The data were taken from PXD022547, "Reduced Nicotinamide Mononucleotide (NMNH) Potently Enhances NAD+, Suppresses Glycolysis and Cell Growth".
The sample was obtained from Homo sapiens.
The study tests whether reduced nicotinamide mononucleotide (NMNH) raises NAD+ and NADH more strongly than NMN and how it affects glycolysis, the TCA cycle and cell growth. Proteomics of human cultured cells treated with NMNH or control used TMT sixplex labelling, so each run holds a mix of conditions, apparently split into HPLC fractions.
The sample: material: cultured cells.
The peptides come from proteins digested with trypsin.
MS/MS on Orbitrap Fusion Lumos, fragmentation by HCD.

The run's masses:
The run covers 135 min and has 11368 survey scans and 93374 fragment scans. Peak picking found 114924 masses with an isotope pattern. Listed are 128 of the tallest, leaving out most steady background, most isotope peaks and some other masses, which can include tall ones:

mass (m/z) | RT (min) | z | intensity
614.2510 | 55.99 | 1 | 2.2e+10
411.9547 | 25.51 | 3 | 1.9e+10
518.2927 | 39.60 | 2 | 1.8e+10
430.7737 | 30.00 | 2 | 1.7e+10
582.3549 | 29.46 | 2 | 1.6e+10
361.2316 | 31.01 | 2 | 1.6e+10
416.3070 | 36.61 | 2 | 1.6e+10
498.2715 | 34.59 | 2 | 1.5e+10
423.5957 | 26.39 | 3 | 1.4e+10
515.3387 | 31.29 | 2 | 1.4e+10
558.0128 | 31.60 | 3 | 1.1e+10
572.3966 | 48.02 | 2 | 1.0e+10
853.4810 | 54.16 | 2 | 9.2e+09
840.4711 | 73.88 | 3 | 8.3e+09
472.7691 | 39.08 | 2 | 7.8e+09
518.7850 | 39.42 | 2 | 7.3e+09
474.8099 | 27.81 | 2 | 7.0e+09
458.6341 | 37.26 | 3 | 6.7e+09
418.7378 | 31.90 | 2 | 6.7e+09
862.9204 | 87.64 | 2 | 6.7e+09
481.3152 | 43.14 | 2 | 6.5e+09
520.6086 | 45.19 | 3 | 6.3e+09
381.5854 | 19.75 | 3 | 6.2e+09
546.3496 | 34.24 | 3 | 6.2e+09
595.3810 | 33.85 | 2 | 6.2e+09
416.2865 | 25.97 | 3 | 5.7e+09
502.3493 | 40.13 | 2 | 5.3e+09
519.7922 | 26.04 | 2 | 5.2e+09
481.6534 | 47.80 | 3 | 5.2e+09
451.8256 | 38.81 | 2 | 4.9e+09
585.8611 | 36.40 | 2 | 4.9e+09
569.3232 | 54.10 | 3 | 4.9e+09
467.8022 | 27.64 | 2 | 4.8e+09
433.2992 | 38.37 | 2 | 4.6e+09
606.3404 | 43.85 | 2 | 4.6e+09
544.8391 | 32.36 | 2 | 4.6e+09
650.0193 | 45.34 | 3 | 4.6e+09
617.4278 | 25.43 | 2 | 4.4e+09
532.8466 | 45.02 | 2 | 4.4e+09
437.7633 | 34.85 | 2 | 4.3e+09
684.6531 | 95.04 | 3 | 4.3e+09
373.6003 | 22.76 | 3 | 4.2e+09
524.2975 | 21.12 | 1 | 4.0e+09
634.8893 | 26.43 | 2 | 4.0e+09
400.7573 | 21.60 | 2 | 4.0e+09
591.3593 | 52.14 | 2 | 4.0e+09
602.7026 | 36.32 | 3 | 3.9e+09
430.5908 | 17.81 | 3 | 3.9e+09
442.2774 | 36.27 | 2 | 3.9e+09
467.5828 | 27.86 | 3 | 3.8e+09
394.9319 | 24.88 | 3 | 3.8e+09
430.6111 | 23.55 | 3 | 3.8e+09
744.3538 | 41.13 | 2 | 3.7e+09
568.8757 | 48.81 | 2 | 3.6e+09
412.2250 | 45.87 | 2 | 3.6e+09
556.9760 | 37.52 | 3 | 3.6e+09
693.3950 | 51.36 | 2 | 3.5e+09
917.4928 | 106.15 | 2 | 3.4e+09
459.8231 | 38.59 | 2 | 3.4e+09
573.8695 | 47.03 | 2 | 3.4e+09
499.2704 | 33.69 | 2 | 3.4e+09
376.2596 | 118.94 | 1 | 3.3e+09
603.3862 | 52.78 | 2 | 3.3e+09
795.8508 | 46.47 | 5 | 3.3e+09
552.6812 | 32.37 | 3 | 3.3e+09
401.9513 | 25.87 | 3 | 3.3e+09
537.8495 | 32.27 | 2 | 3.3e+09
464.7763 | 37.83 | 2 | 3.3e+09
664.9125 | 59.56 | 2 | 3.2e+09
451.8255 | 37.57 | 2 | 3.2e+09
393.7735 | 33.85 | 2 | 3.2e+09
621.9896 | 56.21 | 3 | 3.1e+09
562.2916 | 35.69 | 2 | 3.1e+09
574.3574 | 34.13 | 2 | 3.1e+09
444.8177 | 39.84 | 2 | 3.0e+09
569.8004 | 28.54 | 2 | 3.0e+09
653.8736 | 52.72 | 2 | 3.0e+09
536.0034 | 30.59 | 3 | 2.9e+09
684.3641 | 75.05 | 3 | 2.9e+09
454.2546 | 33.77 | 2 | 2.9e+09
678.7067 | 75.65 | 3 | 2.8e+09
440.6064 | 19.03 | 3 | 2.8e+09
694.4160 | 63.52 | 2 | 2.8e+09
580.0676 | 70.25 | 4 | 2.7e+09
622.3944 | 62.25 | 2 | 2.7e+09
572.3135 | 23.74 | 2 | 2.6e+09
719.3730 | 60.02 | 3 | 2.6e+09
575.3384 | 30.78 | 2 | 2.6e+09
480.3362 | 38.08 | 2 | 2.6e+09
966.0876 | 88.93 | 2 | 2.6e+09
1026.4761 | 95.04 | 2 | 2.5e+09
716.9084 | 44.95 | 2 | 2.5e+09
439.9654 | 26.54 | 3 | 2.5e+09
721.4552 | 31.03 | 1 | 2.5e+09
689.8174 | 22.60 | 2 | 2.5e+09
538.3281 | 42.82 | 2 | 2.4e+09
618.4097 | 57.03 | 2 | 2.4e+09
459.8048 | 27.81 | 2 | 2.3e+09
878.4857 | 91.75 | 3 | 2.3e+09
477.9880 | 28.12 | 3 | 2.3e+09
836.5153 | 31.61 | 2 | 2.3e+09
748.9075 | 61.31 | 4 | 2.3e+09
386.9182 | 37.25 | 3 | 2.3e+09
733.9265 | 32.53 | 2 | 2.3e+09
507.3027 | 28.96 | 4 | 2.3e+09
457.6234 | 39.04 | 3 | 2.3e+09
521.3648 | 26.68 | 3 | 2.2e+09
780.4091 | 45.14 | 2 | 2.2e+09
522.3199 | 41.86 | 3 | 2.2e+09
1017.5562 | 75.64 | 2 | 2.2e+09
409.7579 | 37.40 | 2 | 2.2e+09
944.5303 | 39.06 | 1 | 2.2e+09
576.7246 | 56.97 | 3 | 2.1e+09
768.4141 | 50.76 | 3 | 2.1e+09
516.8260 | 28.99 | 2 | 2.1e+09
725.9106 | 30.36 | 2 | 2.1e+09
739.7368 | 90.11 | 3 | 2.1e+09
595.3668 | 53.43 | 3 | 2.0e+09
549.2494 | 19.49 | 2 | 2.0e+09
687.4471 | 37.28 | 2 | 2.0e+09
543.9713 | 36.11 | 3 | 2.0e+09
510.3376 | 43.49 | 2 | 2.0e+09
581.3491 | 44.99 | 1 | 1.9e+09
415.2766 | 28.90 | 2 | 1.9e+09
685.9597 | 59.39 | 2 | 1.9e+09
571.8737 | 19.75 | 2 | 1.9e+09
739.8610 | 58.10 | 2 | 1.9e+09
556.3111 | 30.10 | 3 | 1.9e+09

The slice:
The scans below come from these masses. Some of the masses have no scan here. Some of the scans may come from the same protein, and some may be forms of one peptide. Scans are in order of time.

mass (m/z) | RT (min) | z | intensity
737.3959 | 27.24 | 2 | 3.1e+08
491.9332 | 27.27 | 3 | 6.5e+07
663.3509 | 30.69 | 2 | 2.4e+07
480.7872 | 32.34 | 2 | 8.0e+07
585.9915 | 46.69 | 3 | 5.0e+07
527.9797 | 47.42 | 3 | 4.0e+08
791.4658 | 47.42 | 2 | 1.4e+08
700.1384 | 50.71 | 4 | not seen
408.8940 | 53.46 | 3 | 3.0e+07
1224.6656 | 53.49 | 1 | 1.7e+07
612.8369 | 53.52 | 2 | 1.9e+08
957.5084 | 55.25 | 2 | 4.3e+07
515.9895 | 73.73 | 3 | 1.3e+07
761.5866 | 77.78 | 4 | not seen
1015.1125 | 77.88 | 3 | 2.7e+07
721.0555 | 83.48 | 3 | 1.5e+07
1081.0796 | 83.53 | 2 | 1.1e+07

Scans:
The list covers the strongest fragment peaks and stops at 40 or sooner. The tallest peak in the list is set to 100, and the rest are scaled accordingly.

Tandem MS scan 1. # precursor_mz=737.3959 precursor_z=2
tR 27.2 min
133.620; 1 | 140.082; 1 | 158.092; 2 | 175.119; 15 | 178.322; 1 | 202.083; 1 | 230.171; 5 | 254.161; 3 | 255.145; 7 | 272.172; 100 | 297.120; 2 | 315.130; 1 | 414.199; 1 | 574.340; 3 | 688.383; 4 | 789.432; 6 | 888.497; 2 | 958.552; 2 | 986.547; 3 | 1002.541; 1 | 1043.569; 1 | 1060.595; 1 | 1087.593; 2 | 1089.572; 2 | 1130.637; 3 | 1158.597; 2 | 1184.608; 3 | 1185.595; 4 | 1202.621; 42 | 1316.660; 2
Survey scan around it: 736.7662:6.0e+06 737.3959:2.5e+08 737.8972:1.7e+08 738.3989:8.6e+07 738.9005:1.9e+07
Annotation:
y1	175.12
y2	272.17
y7	1060.60
b3	315.13
b4	414.20
b7	986.55
b8	1087.59
b9	1202.62
y1-NH3	158.09
y2-H2O	254.16
y2-NH3	255.15
y7-NH3	1043.57
b3-H2O	297.12
b9-H2O	1184.61
b9-NH3	1185.60
a7	958.55
int. SN	202.08
int. K[+229.1629]TD	574.34
int. NK[+229.1629]TD	688.38
whole tag	230.17
Peptide: [+42.0106]-ASNVTNK[+229.1629]TDPR
Confidence: firm

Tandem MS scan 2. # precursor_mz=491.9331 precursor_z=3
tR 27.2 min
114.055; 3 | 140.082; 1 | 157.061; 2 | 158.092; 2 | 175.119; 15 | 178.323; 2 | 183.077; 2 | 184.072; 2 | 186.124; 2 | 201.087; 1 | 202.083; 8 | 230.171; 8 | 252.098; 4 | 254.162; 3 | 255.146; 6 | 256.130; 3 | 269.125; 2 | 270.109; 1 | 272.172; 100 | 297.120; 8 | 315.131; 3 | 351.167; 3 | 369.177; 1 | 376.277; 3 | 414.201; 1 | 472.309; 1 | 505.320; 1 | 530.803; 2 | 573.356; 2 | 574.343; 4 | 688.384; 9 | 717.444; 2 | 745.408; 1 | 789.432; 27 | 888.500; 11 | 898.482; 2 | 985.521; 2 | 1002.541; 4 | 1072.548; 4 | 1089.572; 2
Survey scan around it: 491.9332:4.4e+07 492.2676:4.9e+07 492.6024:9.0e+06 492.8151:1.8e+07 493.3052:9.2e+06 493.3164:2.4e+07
The same neutral mass as scan 1, at another charge and at about the same time. Shared peaks include that scan's b3, b4, y1 and y2.
Annotation:
y1	175.12
y2	272.17
y7 2+	530.80
b1	114.06
b2	201.09
b3	315.13
b4	414.20
y1-NH3	158.09
y2-H2O	254.16
y2-NH3	255.15
b2-H2O	183.08
b3-H2O	297.12
int. SN-H2O	184.07
int. SN	202.08
int. NK[+229.1629]	472.31
int. TNK[+229.1629]	573.36
int. K[+229.1629]TD	574.34
int. NK[+229.1629]TD	688.38
whole tag	230.17
Peptide: [+42.0106]-ASNVTNK[+229.1629]TDPR
Confidence: firm

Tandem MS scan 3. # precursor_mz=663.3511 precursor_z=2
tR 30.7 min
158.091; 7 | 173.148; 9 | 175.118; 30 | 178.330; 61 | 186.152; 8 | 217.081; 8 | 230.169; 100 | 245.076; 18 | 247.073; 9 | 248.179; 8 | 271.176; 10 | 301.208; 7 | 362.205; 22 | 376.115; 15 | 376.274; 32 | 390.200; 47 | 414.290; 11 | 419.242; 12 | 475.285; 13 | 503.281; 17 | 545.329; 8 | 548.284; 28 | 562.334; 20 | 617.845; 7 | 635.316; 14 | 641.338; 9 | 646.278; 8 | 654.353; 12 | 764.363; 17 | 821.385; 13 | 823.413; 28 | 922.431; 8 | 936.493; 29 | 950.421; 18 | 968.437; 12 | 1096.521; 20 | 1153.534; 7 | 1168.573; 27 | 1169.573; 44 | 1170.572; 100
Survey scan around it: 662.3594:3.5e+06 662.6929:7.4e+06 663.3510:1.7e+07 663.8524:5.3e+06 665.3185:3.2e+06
Annotation:
y1	376.27
y3	562.33
y5	823.41
y6	936.49
b1	390.20
b2	503.28
b4	764.36
b5	821.39
b6	950.42
a1	362.21
a2	475.29
a3	635.32
a6	922.43
precursor-H2O 2+	654.35
whole tag	230.17
Peptide: [+229.1629]-C[+57.0215]LC[+57.0215]TGEK[+229.1629]
Confidence: firm

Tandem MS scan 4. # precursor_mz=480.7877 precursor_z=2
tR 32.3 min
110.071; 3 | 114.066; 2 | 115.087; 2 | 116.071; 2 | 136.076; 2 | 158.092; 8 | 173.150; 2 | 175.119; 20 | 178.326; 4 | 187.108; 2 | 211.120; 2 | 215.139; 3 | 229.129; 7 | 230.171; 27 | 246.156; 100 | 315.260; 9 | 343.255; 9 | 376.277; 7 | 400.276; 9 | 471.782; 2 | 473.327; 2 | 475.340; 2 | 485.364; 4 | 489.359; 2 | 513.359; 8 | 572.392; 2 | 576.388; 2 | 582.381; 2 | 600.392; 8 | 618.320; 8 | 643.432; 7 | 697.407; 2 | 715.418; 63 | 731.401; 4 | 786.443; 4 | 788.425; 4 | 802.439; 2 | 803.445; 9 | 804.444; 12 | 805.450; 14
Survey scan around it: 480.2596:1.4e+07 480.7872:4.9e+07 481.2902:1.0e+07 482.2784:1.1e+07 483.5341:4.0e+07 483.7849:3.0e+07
Annotation:
y1	175.12
y2	246.16
y6	618.32
b1	343.26
b2	400.28
b3	513.36
b4	600.39
b5	715.42
y1-NH3	158.09
y2-NH3	229.13
b4-H2O	582.38
b5-H2O	697.41
a1	315.26
a3	485.36
precursor-H2O 2+	471.78
whole tag	230.17
Peptide: [+229.1629]-IGLSDAR
Confidence: firm

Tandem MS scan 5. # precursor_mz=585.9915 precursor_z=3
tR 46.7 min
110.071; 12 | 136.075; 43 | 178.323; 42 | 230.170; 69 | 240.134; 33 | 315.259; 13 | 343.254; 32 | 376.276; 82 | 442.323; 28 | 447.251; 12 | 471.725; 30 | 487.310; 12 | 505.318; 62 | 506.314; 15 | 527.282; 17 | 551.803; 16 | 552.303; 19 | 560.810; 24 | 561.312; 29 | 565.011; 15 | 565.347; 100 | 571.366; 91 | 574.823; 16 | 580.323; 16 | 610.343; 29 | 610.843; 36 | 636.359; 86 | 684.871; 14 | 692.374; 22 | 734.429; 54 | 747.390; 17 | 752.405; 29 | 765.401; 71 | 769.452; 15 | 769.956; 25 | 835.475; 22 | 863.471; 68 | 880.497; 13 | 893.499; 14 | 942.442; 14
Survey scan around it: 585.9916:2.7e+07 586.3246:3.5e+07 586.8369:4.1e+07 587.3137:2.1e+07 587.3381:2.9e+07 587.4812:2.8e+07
Annotation:
y1	376.28
y2	505.32
y3	636.36
y4	765.40
b7 2+	560.81
y2-H2O	487.31
y4-H2O	747.39
b7-H2O 2+	551.80
imm Y	136.08
whole tag	230.17
b7-H2O 2+ 13C	552.30
b7 2+ 13C	561.31
Peptide: IVEYEK[+229.1629]EMEK[+229.1629]
Confidence: good

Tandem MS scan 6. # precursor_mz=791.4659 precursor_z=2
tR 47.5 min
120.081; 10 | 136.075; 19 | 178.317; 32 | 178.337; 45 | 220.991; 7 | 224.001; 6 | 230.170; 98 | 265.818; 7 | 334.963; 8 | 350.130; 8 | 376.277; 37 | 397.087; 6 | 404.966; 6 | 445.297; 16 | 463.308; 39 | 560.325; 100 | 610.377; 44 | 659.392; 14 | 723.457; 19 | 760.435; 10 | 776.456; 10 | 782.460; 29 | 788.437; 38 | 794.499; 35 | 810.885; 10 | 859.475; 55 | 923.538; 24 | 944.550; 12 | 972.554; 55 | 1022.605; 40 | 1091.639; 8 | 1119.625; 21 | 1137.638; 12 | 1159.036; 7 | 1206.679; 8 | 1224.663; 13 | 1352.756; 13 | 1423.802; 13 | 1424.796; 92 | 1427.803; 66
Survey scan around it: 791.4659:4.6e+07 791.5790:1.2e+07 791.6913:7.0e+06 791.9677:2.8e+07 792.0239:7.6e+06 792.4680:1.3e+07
Annotation:
y1	376.28
y2	463.31
y3	610.38
y4	723.46
y5	794.50
y6	923.54
y7	1022.61
y8	1137.64
y9	1224.66
b2	445.30
b3	560.33
b4	659.39
b5	788.44
b6	859.48
b7	972.55
b8	1119.63
precursor-H2O 2+	782.46
imm F	120.08
whole tag	230.17
Peptide: K[+229.1629]SDVEAIFSK[+229.1629]
Confidence: good
Next best: [+229.1629]-KSDVEAIFSK[+229.1629] (speculative)
Positional isomers that this scan does not fully resolve.

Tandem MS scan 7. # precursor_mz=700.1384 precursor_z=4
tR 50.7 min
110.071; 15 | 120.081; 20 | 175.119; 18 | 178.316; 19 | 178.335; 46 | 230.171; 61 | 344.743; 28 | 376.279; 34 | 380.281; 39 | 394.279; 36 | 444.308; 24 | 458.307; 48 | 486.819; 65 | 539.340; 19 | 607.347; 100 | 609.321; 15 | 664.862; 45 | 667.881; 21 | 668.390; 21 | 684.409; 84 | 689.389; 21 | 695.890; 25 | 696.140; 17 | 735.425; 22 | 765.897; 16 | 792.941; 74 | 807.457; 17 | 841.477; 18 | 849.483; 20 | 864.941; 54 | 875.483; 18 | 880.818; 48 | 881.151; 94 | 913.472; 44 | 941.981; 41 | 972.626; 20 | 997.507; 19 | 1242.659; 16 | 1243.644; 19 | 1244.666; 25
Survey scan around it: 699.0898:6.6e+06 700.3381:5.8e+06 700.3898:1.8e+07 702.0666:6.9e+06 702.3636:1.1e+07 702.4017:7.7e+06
Annotation:
y1	376.28
y2	539.34
y3	668.39
y7 2+	607.35
y8 2+	664.86
y10 2+	765.90
y12 2+	864.94
y13 2+	913.47
y13 3+	609.32
y14 2+	941.98
b2 2+	344.74
b3 2+	394.28
b4 2+	458.31
b5	972.63
b5 2+	486.82
b10 2+	735.43
b11 2+	792.94
b12 2+	849.48
y4-NH3	807.46
y15-NH3 2+	997.51
precursor-NH3 4+	695.89
imm F	120.08
whole tag	230.17
precursor-NH3 4+ 13C	696.14
Peptide: [+229.1629]-K[+229.1629]TVQGPPTSDDIFEREYK[+229.1629]
Confidence: firm

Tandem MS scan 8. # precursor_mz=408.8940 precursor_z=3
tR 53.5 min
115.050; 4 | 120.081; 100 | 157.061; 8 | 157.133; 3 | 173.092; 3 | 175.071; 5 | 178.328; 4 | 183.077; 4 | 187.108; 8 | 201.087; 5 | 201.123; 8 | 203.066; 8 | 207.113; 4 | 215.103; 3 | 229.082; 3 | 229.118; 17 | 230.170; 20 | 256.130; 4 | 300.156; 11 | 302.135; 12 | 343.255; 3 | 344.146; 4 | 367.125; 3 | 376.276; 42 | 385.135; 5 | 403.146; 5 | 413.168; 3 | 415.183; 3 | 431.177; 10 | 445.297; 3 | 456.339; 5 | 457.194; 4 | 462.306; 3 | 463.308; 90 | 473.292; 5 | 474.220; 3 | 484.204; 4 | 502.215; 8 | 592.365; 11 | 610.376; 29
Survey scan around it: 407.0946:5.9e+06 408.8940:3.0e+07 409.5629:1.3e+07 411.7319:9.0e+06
Against scan 6, this peptide measures about 357.26 Da lighter. Recurring here: scan 6's y1, y2 and y3. Moved by the same mass: that scan's b3 to 203.07 (b2 here), b4 to 302.14 (b3 here), b5 to 431.18 (b4 here), b6 to 502.22 (b5 here).
Annotation:
y1	376.28
y2	463.31
y3	610.38
b2	203.07
b3	302.14
b4	431.18
b5	502.22
y2-H2O	445.30
y3-H2O	592.37
b4-H2O	413.17
b5-H2O	484.20
a2	175.07
a5	474.22
int. EA-CO	173.09
int. EA-H2O	183.08
int. DV-CO	187.11
int. EA	201.09
int. VE-CO	201.12
int. DV	215.10
int. VE	229.12
int. VEA	300.16
int. DVE	344.15
int. DVEA	415.18
imm F	120.08
whole tag	230.17
Peptide: SDVEAIFSK[+229.1629]
Confidence: firm

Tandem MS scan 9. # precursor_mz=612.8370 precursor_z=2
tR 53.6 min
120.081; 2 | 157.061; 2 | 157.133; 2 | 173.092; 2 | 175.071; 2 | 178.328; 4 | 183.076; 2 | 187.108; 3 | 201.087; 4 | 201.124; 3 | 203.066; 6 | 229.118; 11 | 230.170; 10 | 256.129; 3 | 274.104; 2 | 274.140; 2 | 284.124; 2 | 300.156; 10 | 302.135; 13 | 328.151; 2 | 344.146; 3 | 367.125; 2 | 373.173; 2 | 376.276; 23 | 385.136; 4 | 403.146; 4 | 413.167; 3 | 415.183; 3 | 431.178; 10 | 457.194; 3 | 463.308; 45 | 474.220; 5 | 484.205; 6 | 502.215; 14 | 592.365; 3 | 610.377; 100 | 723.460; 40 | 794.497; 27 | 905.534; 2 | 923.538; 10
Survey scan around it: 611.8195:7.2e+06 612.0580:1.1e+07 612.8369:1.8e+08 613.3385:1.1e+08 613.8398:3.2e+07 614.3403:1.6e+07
Same neutral mass as scan 8, in a different charge state and at about the same time. Shared peaks include that scan's b2, b3, b4, b5, y1, y2 and y3.
Annotation:
y1	376.28
y2	463.31
y3	610.38
y4	723.46
y5	794.50
y6	923.54
b2	203.07
b3	302.14
b4	431.18
b5	502.22
y3-H2O	592.37
y6-H2O	905.53
b3-H2O	284.12
b4-H2O	413.17
b5-H2O	484.21
a2	175.07
a3	274.14
a5	474.22
int. EA-CO	173.09
int. EA-H2O	183.08
int. EA	201.09
int. VE-CO	201.12
int. VE	229.12
int. VEA	300.16
int. DVE	344.15
int. DVEA	415.18
imm F	120.08
whole tag	230.17
Peptide: SDVEAIFSK[+229.1629]
Confidence: firm

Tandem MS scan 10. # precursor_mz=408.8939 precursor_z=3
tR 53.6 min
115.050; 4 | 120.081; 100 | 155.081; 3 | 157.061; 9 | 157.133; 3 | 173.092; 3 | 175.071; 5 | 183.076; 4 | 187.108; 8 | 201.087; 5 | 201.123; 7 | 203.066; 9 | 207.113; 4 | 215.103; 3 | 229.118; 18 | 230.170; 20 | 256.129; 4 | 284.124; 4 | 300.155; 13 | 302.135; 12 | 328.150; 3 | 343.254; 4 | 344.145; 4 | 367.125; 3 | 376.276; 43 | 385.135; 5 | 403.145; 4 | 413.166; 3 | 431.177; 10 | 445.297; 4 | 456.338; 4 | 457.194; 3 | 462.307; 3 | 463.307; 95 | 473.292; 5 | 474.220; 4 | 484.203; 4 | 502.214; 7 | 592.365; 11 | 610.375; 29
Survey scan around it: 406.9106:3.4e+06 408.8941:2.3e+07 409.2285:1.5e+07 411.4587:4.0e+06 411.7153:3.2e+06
The same precursor as scan 8 and at about the same time. Recurring here: scan 8's b2, b3, b4, b5, y1, y2 and y3.
Annotation:
y1	376.28
y2	463.31
y3	610.38
b2	203.07
b3	302.14
b4	431.18
b5	502.21
y2-H2O	445.30
y3-H2O	592.37
b3-H2O	284.12
b4-H2O	413.17
b5-H2O	484.20
a2	175.07
a5	474.22
int. EA-CO	173.09
int. EA-H2O	183.08
int. DV-CO	187.11
int. EA	201.09
int. VE-CO	201.12
int. DV	215.10
int. VE	229.12
int. VEA	300.16
int. DVE	344.15
imm F	120.08
whole tag	230.17
Peptide: SDVEAIFSK[+229.1629]
Confidence: firm

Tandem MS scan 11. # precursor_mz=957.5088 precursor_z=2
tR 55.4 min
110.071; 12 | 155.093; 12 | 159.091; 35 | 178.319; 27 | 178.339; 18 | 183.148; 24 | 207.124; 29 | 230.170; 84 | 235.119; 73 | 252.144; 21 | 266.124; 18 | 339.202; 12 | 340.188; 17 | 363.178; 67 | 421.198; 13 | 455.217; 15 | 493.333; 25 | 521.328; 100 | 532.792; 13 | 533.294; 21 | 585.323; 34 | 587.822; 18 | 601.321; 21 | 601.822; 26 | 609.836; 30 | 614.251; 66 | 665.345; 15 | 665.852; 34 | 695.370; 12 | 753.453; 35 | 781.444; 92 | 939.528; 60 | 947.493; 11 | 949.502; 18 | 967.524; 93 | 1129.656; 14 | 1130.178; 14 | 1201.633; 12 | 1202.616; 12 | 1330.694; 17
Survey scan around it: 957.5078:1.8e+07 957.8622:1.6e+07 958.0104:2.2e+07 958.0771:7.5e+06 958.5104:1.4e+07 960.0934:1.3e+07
Annotation:
y5	585.32
y8	947.49
b2	521.33
b4	781.44
b5	967.52
b6 2+	532.79
b7	1201.63
b7 2+	601.32
b8 2+	665.35
y6-H2O	695.37
a2	493.33
a4	753.45
a5	939.53
int. QPI	339.20
int. PIE	340.19
int. PHQ	363.18
int. WPH	421.20
imm H	110.07
imm W	159.09
whole tag	230.17
b7 2+ 13C	601.82
Peptide: K[+229.1629]YPYWPHQPIENL
Confidence: fair

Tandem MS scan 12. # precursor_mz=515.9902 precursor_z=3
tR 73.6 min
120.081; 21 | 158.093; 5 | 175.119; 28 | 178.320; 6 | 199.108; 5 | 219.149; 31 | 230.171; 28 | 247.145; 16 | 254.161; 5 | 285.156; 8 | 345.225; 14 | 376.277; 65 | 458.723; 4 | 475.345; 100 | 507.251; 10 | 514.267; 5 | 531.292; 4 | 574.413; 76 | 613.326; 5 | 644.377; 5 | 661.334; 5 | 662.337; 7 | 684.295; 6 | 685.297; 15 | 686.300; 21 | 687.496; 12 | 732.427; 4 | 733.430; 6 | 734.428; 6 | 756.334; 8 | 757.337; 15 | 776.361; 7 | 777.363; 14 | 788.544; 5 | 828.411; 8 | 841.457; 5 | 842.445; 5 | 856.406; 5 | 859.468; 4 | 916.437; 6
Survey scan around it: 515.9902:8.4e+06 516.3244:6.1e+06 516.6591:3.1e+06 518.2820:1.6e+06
Annotation:
y1	376.28
y2	475.35
y3	574.41
y4	687.50
y5	788.54
b2	247.15
b5	531.29
b6	644.38
b8	859.47
b5-NH3	514.27
b8-H2O	841.46
b8-NH3	842.45
a2	219.15
int. IGN	285.16
imm F	120.08
whole tag	230.17
Peptide: VFIGNLNTLVVK[+229.1629]
Confidence: firm

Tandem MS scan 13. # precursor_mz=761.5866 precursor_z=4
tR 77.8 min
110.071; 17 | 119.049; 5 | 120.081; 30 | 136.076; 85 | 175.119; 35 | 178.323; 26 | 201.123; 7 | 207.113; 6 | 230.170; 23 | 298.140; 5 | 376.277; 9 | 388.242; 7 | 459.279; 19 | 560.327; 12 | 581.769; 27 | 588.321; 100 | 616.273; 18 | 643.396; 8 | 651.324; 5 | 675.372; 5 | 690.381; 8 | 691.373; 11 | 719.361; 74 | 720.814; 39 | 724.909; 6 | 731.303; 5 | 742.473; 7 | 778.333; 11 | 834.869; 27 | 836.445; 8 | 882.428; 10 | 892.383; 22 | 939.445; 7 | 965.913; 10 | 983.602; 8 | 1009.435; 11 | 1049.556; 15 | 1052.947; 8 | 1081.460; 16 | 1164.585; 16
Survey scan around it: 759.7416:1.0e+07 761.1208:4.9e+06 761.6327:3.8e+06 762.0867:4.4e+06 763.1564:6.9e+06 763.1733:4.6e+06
Annotation:
y1	175.12
y4	616.27
y5	731.30
y8 2+	581.77
y10 2+	720.81
y11 2+	778.33
y12 2+	834.87
y13 2+	892.38
y14 2+	965.91
y15 2+	1009.44
y16 2+	1052.95
y17 2+	1081.46
b2	388.24
b3	459.28
b4	588.32
b5	719.36
b6	882.43
b7	939.45
a4	560.33
imm F	120.08
imm Y	136.08
whole tag	230.17
Peptide: [+229.1629]-SAAEMYGSSFDLDYDFQRDYYDR
Confidence: firm
Probable co-eluting peptide: [+229.1629]-ITQAVLGAHDGGVFGLC[+57.0215]ALR (3+), giving b4 643.40, b5 742.47, y7 836.45, y10 1049.56, y11 1164.59

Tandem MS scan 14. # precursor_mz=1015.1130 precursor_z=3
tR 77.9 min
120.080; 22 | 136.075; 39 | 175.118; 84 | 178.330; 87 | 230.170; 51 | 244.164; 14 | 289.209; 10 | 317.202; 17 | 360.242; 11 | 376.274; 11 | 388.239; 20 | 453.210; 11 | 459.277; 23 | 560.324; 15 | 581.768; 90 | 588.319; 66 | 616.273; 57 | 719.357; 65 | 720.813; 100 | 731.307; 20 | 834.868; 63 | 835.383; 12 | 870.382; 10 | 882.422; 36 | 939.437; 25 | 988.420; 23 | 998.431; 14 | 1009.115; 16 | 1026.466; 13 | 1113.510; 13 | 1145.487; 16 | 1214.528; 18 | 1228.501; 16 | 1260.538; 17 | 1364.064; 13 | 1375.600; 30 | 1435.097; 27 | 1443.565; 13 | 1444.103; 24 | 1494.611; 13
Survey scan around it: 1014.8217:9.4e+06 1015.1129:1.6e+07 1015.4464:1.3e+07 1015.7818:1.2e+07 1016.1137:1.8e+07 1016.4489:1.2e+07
The same neutral mass as scan 13, in a different charge state and at about the same time. Shared peaks include that scan's b6, b7, y1, y4, y5, y8 2+, y10 2+ and y12 2+.
Annotation:
y1	175.12
y3	453.21
y4	616.27
y5	731.31
y8 2+	581.77
y10 2+	720.81
y12 2+	834.87
y19 2+	1228.50
y22 2+	1364.06
b1	317.20
b2	388.24
b3	459.28
b4	588.32
b5	719.36
b6	882.42
b7	939.44
b8	1026.47
b9	1113.51
b11	1375.60
b19 2+	1214.53
b22 2+	1435.10
y6-NH3	870.38
y7-NH3	998.43
y8-NH3	1145.49
y9-NH3	1260.54
a1	289.21
a2	360.24
a4	560.32
precursor-H2O 3+	1009.12
imm F	120.08
imm Y	136.08
whole tag	230.17
Peptide: [+229.1629]-SAAEMYGSSFDLDYDFQRDYYDR
Confidence: firm

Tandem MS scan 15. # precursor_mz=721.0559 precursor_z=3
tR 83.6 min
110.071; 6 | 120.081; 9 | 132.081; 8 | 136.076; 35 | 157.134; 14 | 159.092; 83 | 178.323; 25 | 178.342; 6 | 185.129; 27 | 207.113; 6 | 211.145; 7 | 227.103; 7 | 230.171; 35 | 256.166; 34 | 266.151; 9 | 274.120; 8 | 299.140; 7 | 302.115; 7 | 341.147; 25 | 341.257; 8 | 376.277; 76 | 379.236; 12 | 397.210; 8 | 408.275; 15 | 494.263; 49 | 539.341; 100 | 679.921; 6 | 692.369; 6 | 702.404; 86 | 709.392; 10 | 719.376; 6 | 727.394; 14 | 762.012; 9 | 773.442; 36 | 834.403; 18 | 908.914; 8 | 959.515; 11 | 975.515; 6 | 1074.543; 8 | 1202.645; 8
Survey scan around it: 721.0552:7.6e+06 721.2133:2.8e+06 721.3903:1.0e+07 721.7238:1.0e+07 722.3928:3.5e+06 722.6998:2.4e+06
Annotation:
y1	376.28
y2	539.34
y3	702.40
y4	773.44
y5	959.52
y6	1074.54
b2	185.13
b3	256.17
b7	709.39
b12	1202.65
b7-NH3	692.37
a2	157.13
int. LP	211.15
int. PE	227.10
int. PPA	266.15
int. DW-CO	274.12
int. DW	302.12
int. PEN	341.15
int. PPAI	379.24
int. PAID	397.21
int. PPAID	494.26
imm Y	136.08
imm W	159.09
whole tag	230.17
Peptide: LAALPENPPAIDWAYYK[+229.1629]
Confidence: firm

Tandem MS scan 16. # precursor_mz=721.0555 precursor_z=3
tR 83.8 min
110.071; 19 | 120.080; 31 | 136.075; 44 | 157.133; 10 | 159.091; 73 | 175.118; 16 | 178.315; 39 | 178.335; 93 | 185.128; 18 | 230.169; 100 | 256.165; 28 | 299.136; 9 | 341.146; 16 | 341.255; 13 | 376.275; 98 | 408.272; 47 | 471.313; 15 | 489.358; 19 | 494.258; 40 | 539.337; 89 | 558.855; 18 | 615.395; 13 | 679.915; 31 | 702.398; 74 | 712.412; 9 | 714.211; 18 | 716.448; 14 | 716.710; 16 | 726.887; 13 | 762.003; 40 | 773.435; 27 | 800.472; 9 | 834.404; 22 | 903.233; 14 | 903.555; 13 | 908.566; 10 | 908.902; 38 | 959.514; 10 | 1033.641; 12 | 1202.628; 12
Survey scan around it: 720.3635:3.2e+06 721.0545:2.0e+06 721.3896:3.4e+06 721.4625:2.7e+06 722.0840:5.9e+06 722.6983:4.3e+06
The same precursor as scan 15 and at about the same time. Recurring here: scan 15's b2, b3, b12, y1, y2, y3, y4 and y5.
Annotation:
y1	376.28
y2	539.34
y3	702.40
y4	773.44
y5	959.51
y10 2+	726.89
b2	185.13
b3	256.17
b12	1202.63
a2	157.13
int. PEN	341.15
int. PPAID	494.26
imm Y	136.08
imm W	159.09
whole tag	230.17
Peptide: LAALPENPPAIDWAYYK[+229.1629]
Confidence: firm

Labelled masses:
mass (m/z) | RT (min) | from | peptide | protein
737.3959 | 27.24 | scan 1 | [+42.0106]-ASNVTNK[+229.1629]TDPR | HNRNPC
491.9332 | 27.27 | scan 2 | [+42.0106]-ASNVTNK[+229.1629]TDPR | HNRNPC
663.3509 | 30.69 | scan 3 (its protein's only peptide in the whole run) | [+229.1629]-C[+57.0215]LC[+57.0215]TGEK[+229.1629] | PPIG (rests on one peptide)
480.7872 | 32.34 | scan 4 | [+229.1629]-IGLSDAR | POLDIP3
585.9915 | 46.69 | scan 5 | IVEYEK[+229.1629]EMEK[+229.1629] | ATP5PD
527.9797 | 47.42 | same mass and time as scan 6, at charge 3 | K[+229.1629]SDVEAIFSK[+229.1629] (site uncertain) | HNRNPC (or a close relative)
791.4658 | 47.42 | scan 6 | K[+229.1629]SDVEAIFSK[+229.1629] (site uncertain) | HNRNPC (or a close relative)
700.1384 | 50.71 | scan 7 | [+229.1629]-K[+229.1629]TVQGPPTSDDIFEREYK[+229.1629] | OAT
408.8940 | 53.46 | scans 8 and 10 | SDVEAIFSK[+229.1629] | HNRNPC (or a close relative)
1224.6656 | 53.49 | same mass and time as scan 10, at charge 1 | SDVEAIFSK[+229.1629] | HNRNPC (or a close relative)
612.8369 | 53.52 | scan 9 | SDVEAIFSK[+229.1629] | HNRNPC (or a close relative)
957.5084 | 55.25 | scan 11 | K[+229.1629]YPYWPHQPIENL (uncertain) | ATP5PD, if the peptide is right
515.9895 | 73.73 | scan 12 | VFIGNLNTLVVK[+229.1629] | HNRNPC (or a close relative)
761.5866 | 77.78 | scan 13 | [+229.1629]-SAAEMYGSSFDLDYDFQRDYYDR | a variant or close relative of HNRNPC
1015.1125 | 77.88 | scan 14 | [+229.1629]-SAAEMYGSSFDLDYDFQRDYYDR | a variant or close relative of HNRNPC
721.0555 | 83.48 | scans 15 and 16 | LAALPENPPAIDWAYYK[+229.1629] | ATP5PD
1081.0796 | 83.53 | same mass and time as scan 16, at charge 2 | LAALPENPPAIDWAYYK[+229.1629] | ATP5PD

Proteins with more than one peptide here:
- Scans 1, 2, 6, 8, 9, 10, 12, 13 and 14: 5 peptides of Heterogeneous nuclear ribonucleoproteins C1/C2 (HNRNPC, P07910) or of its close relatives.
- Scans 5, 15 and 16: 2 peptides of ATP synthase peripheral stalk subunit d, mitochondrial (ATP5PD, O75947). These scans cover residues 42-58 and 112-121 of its 161 residues. Scan 11 may belong here too.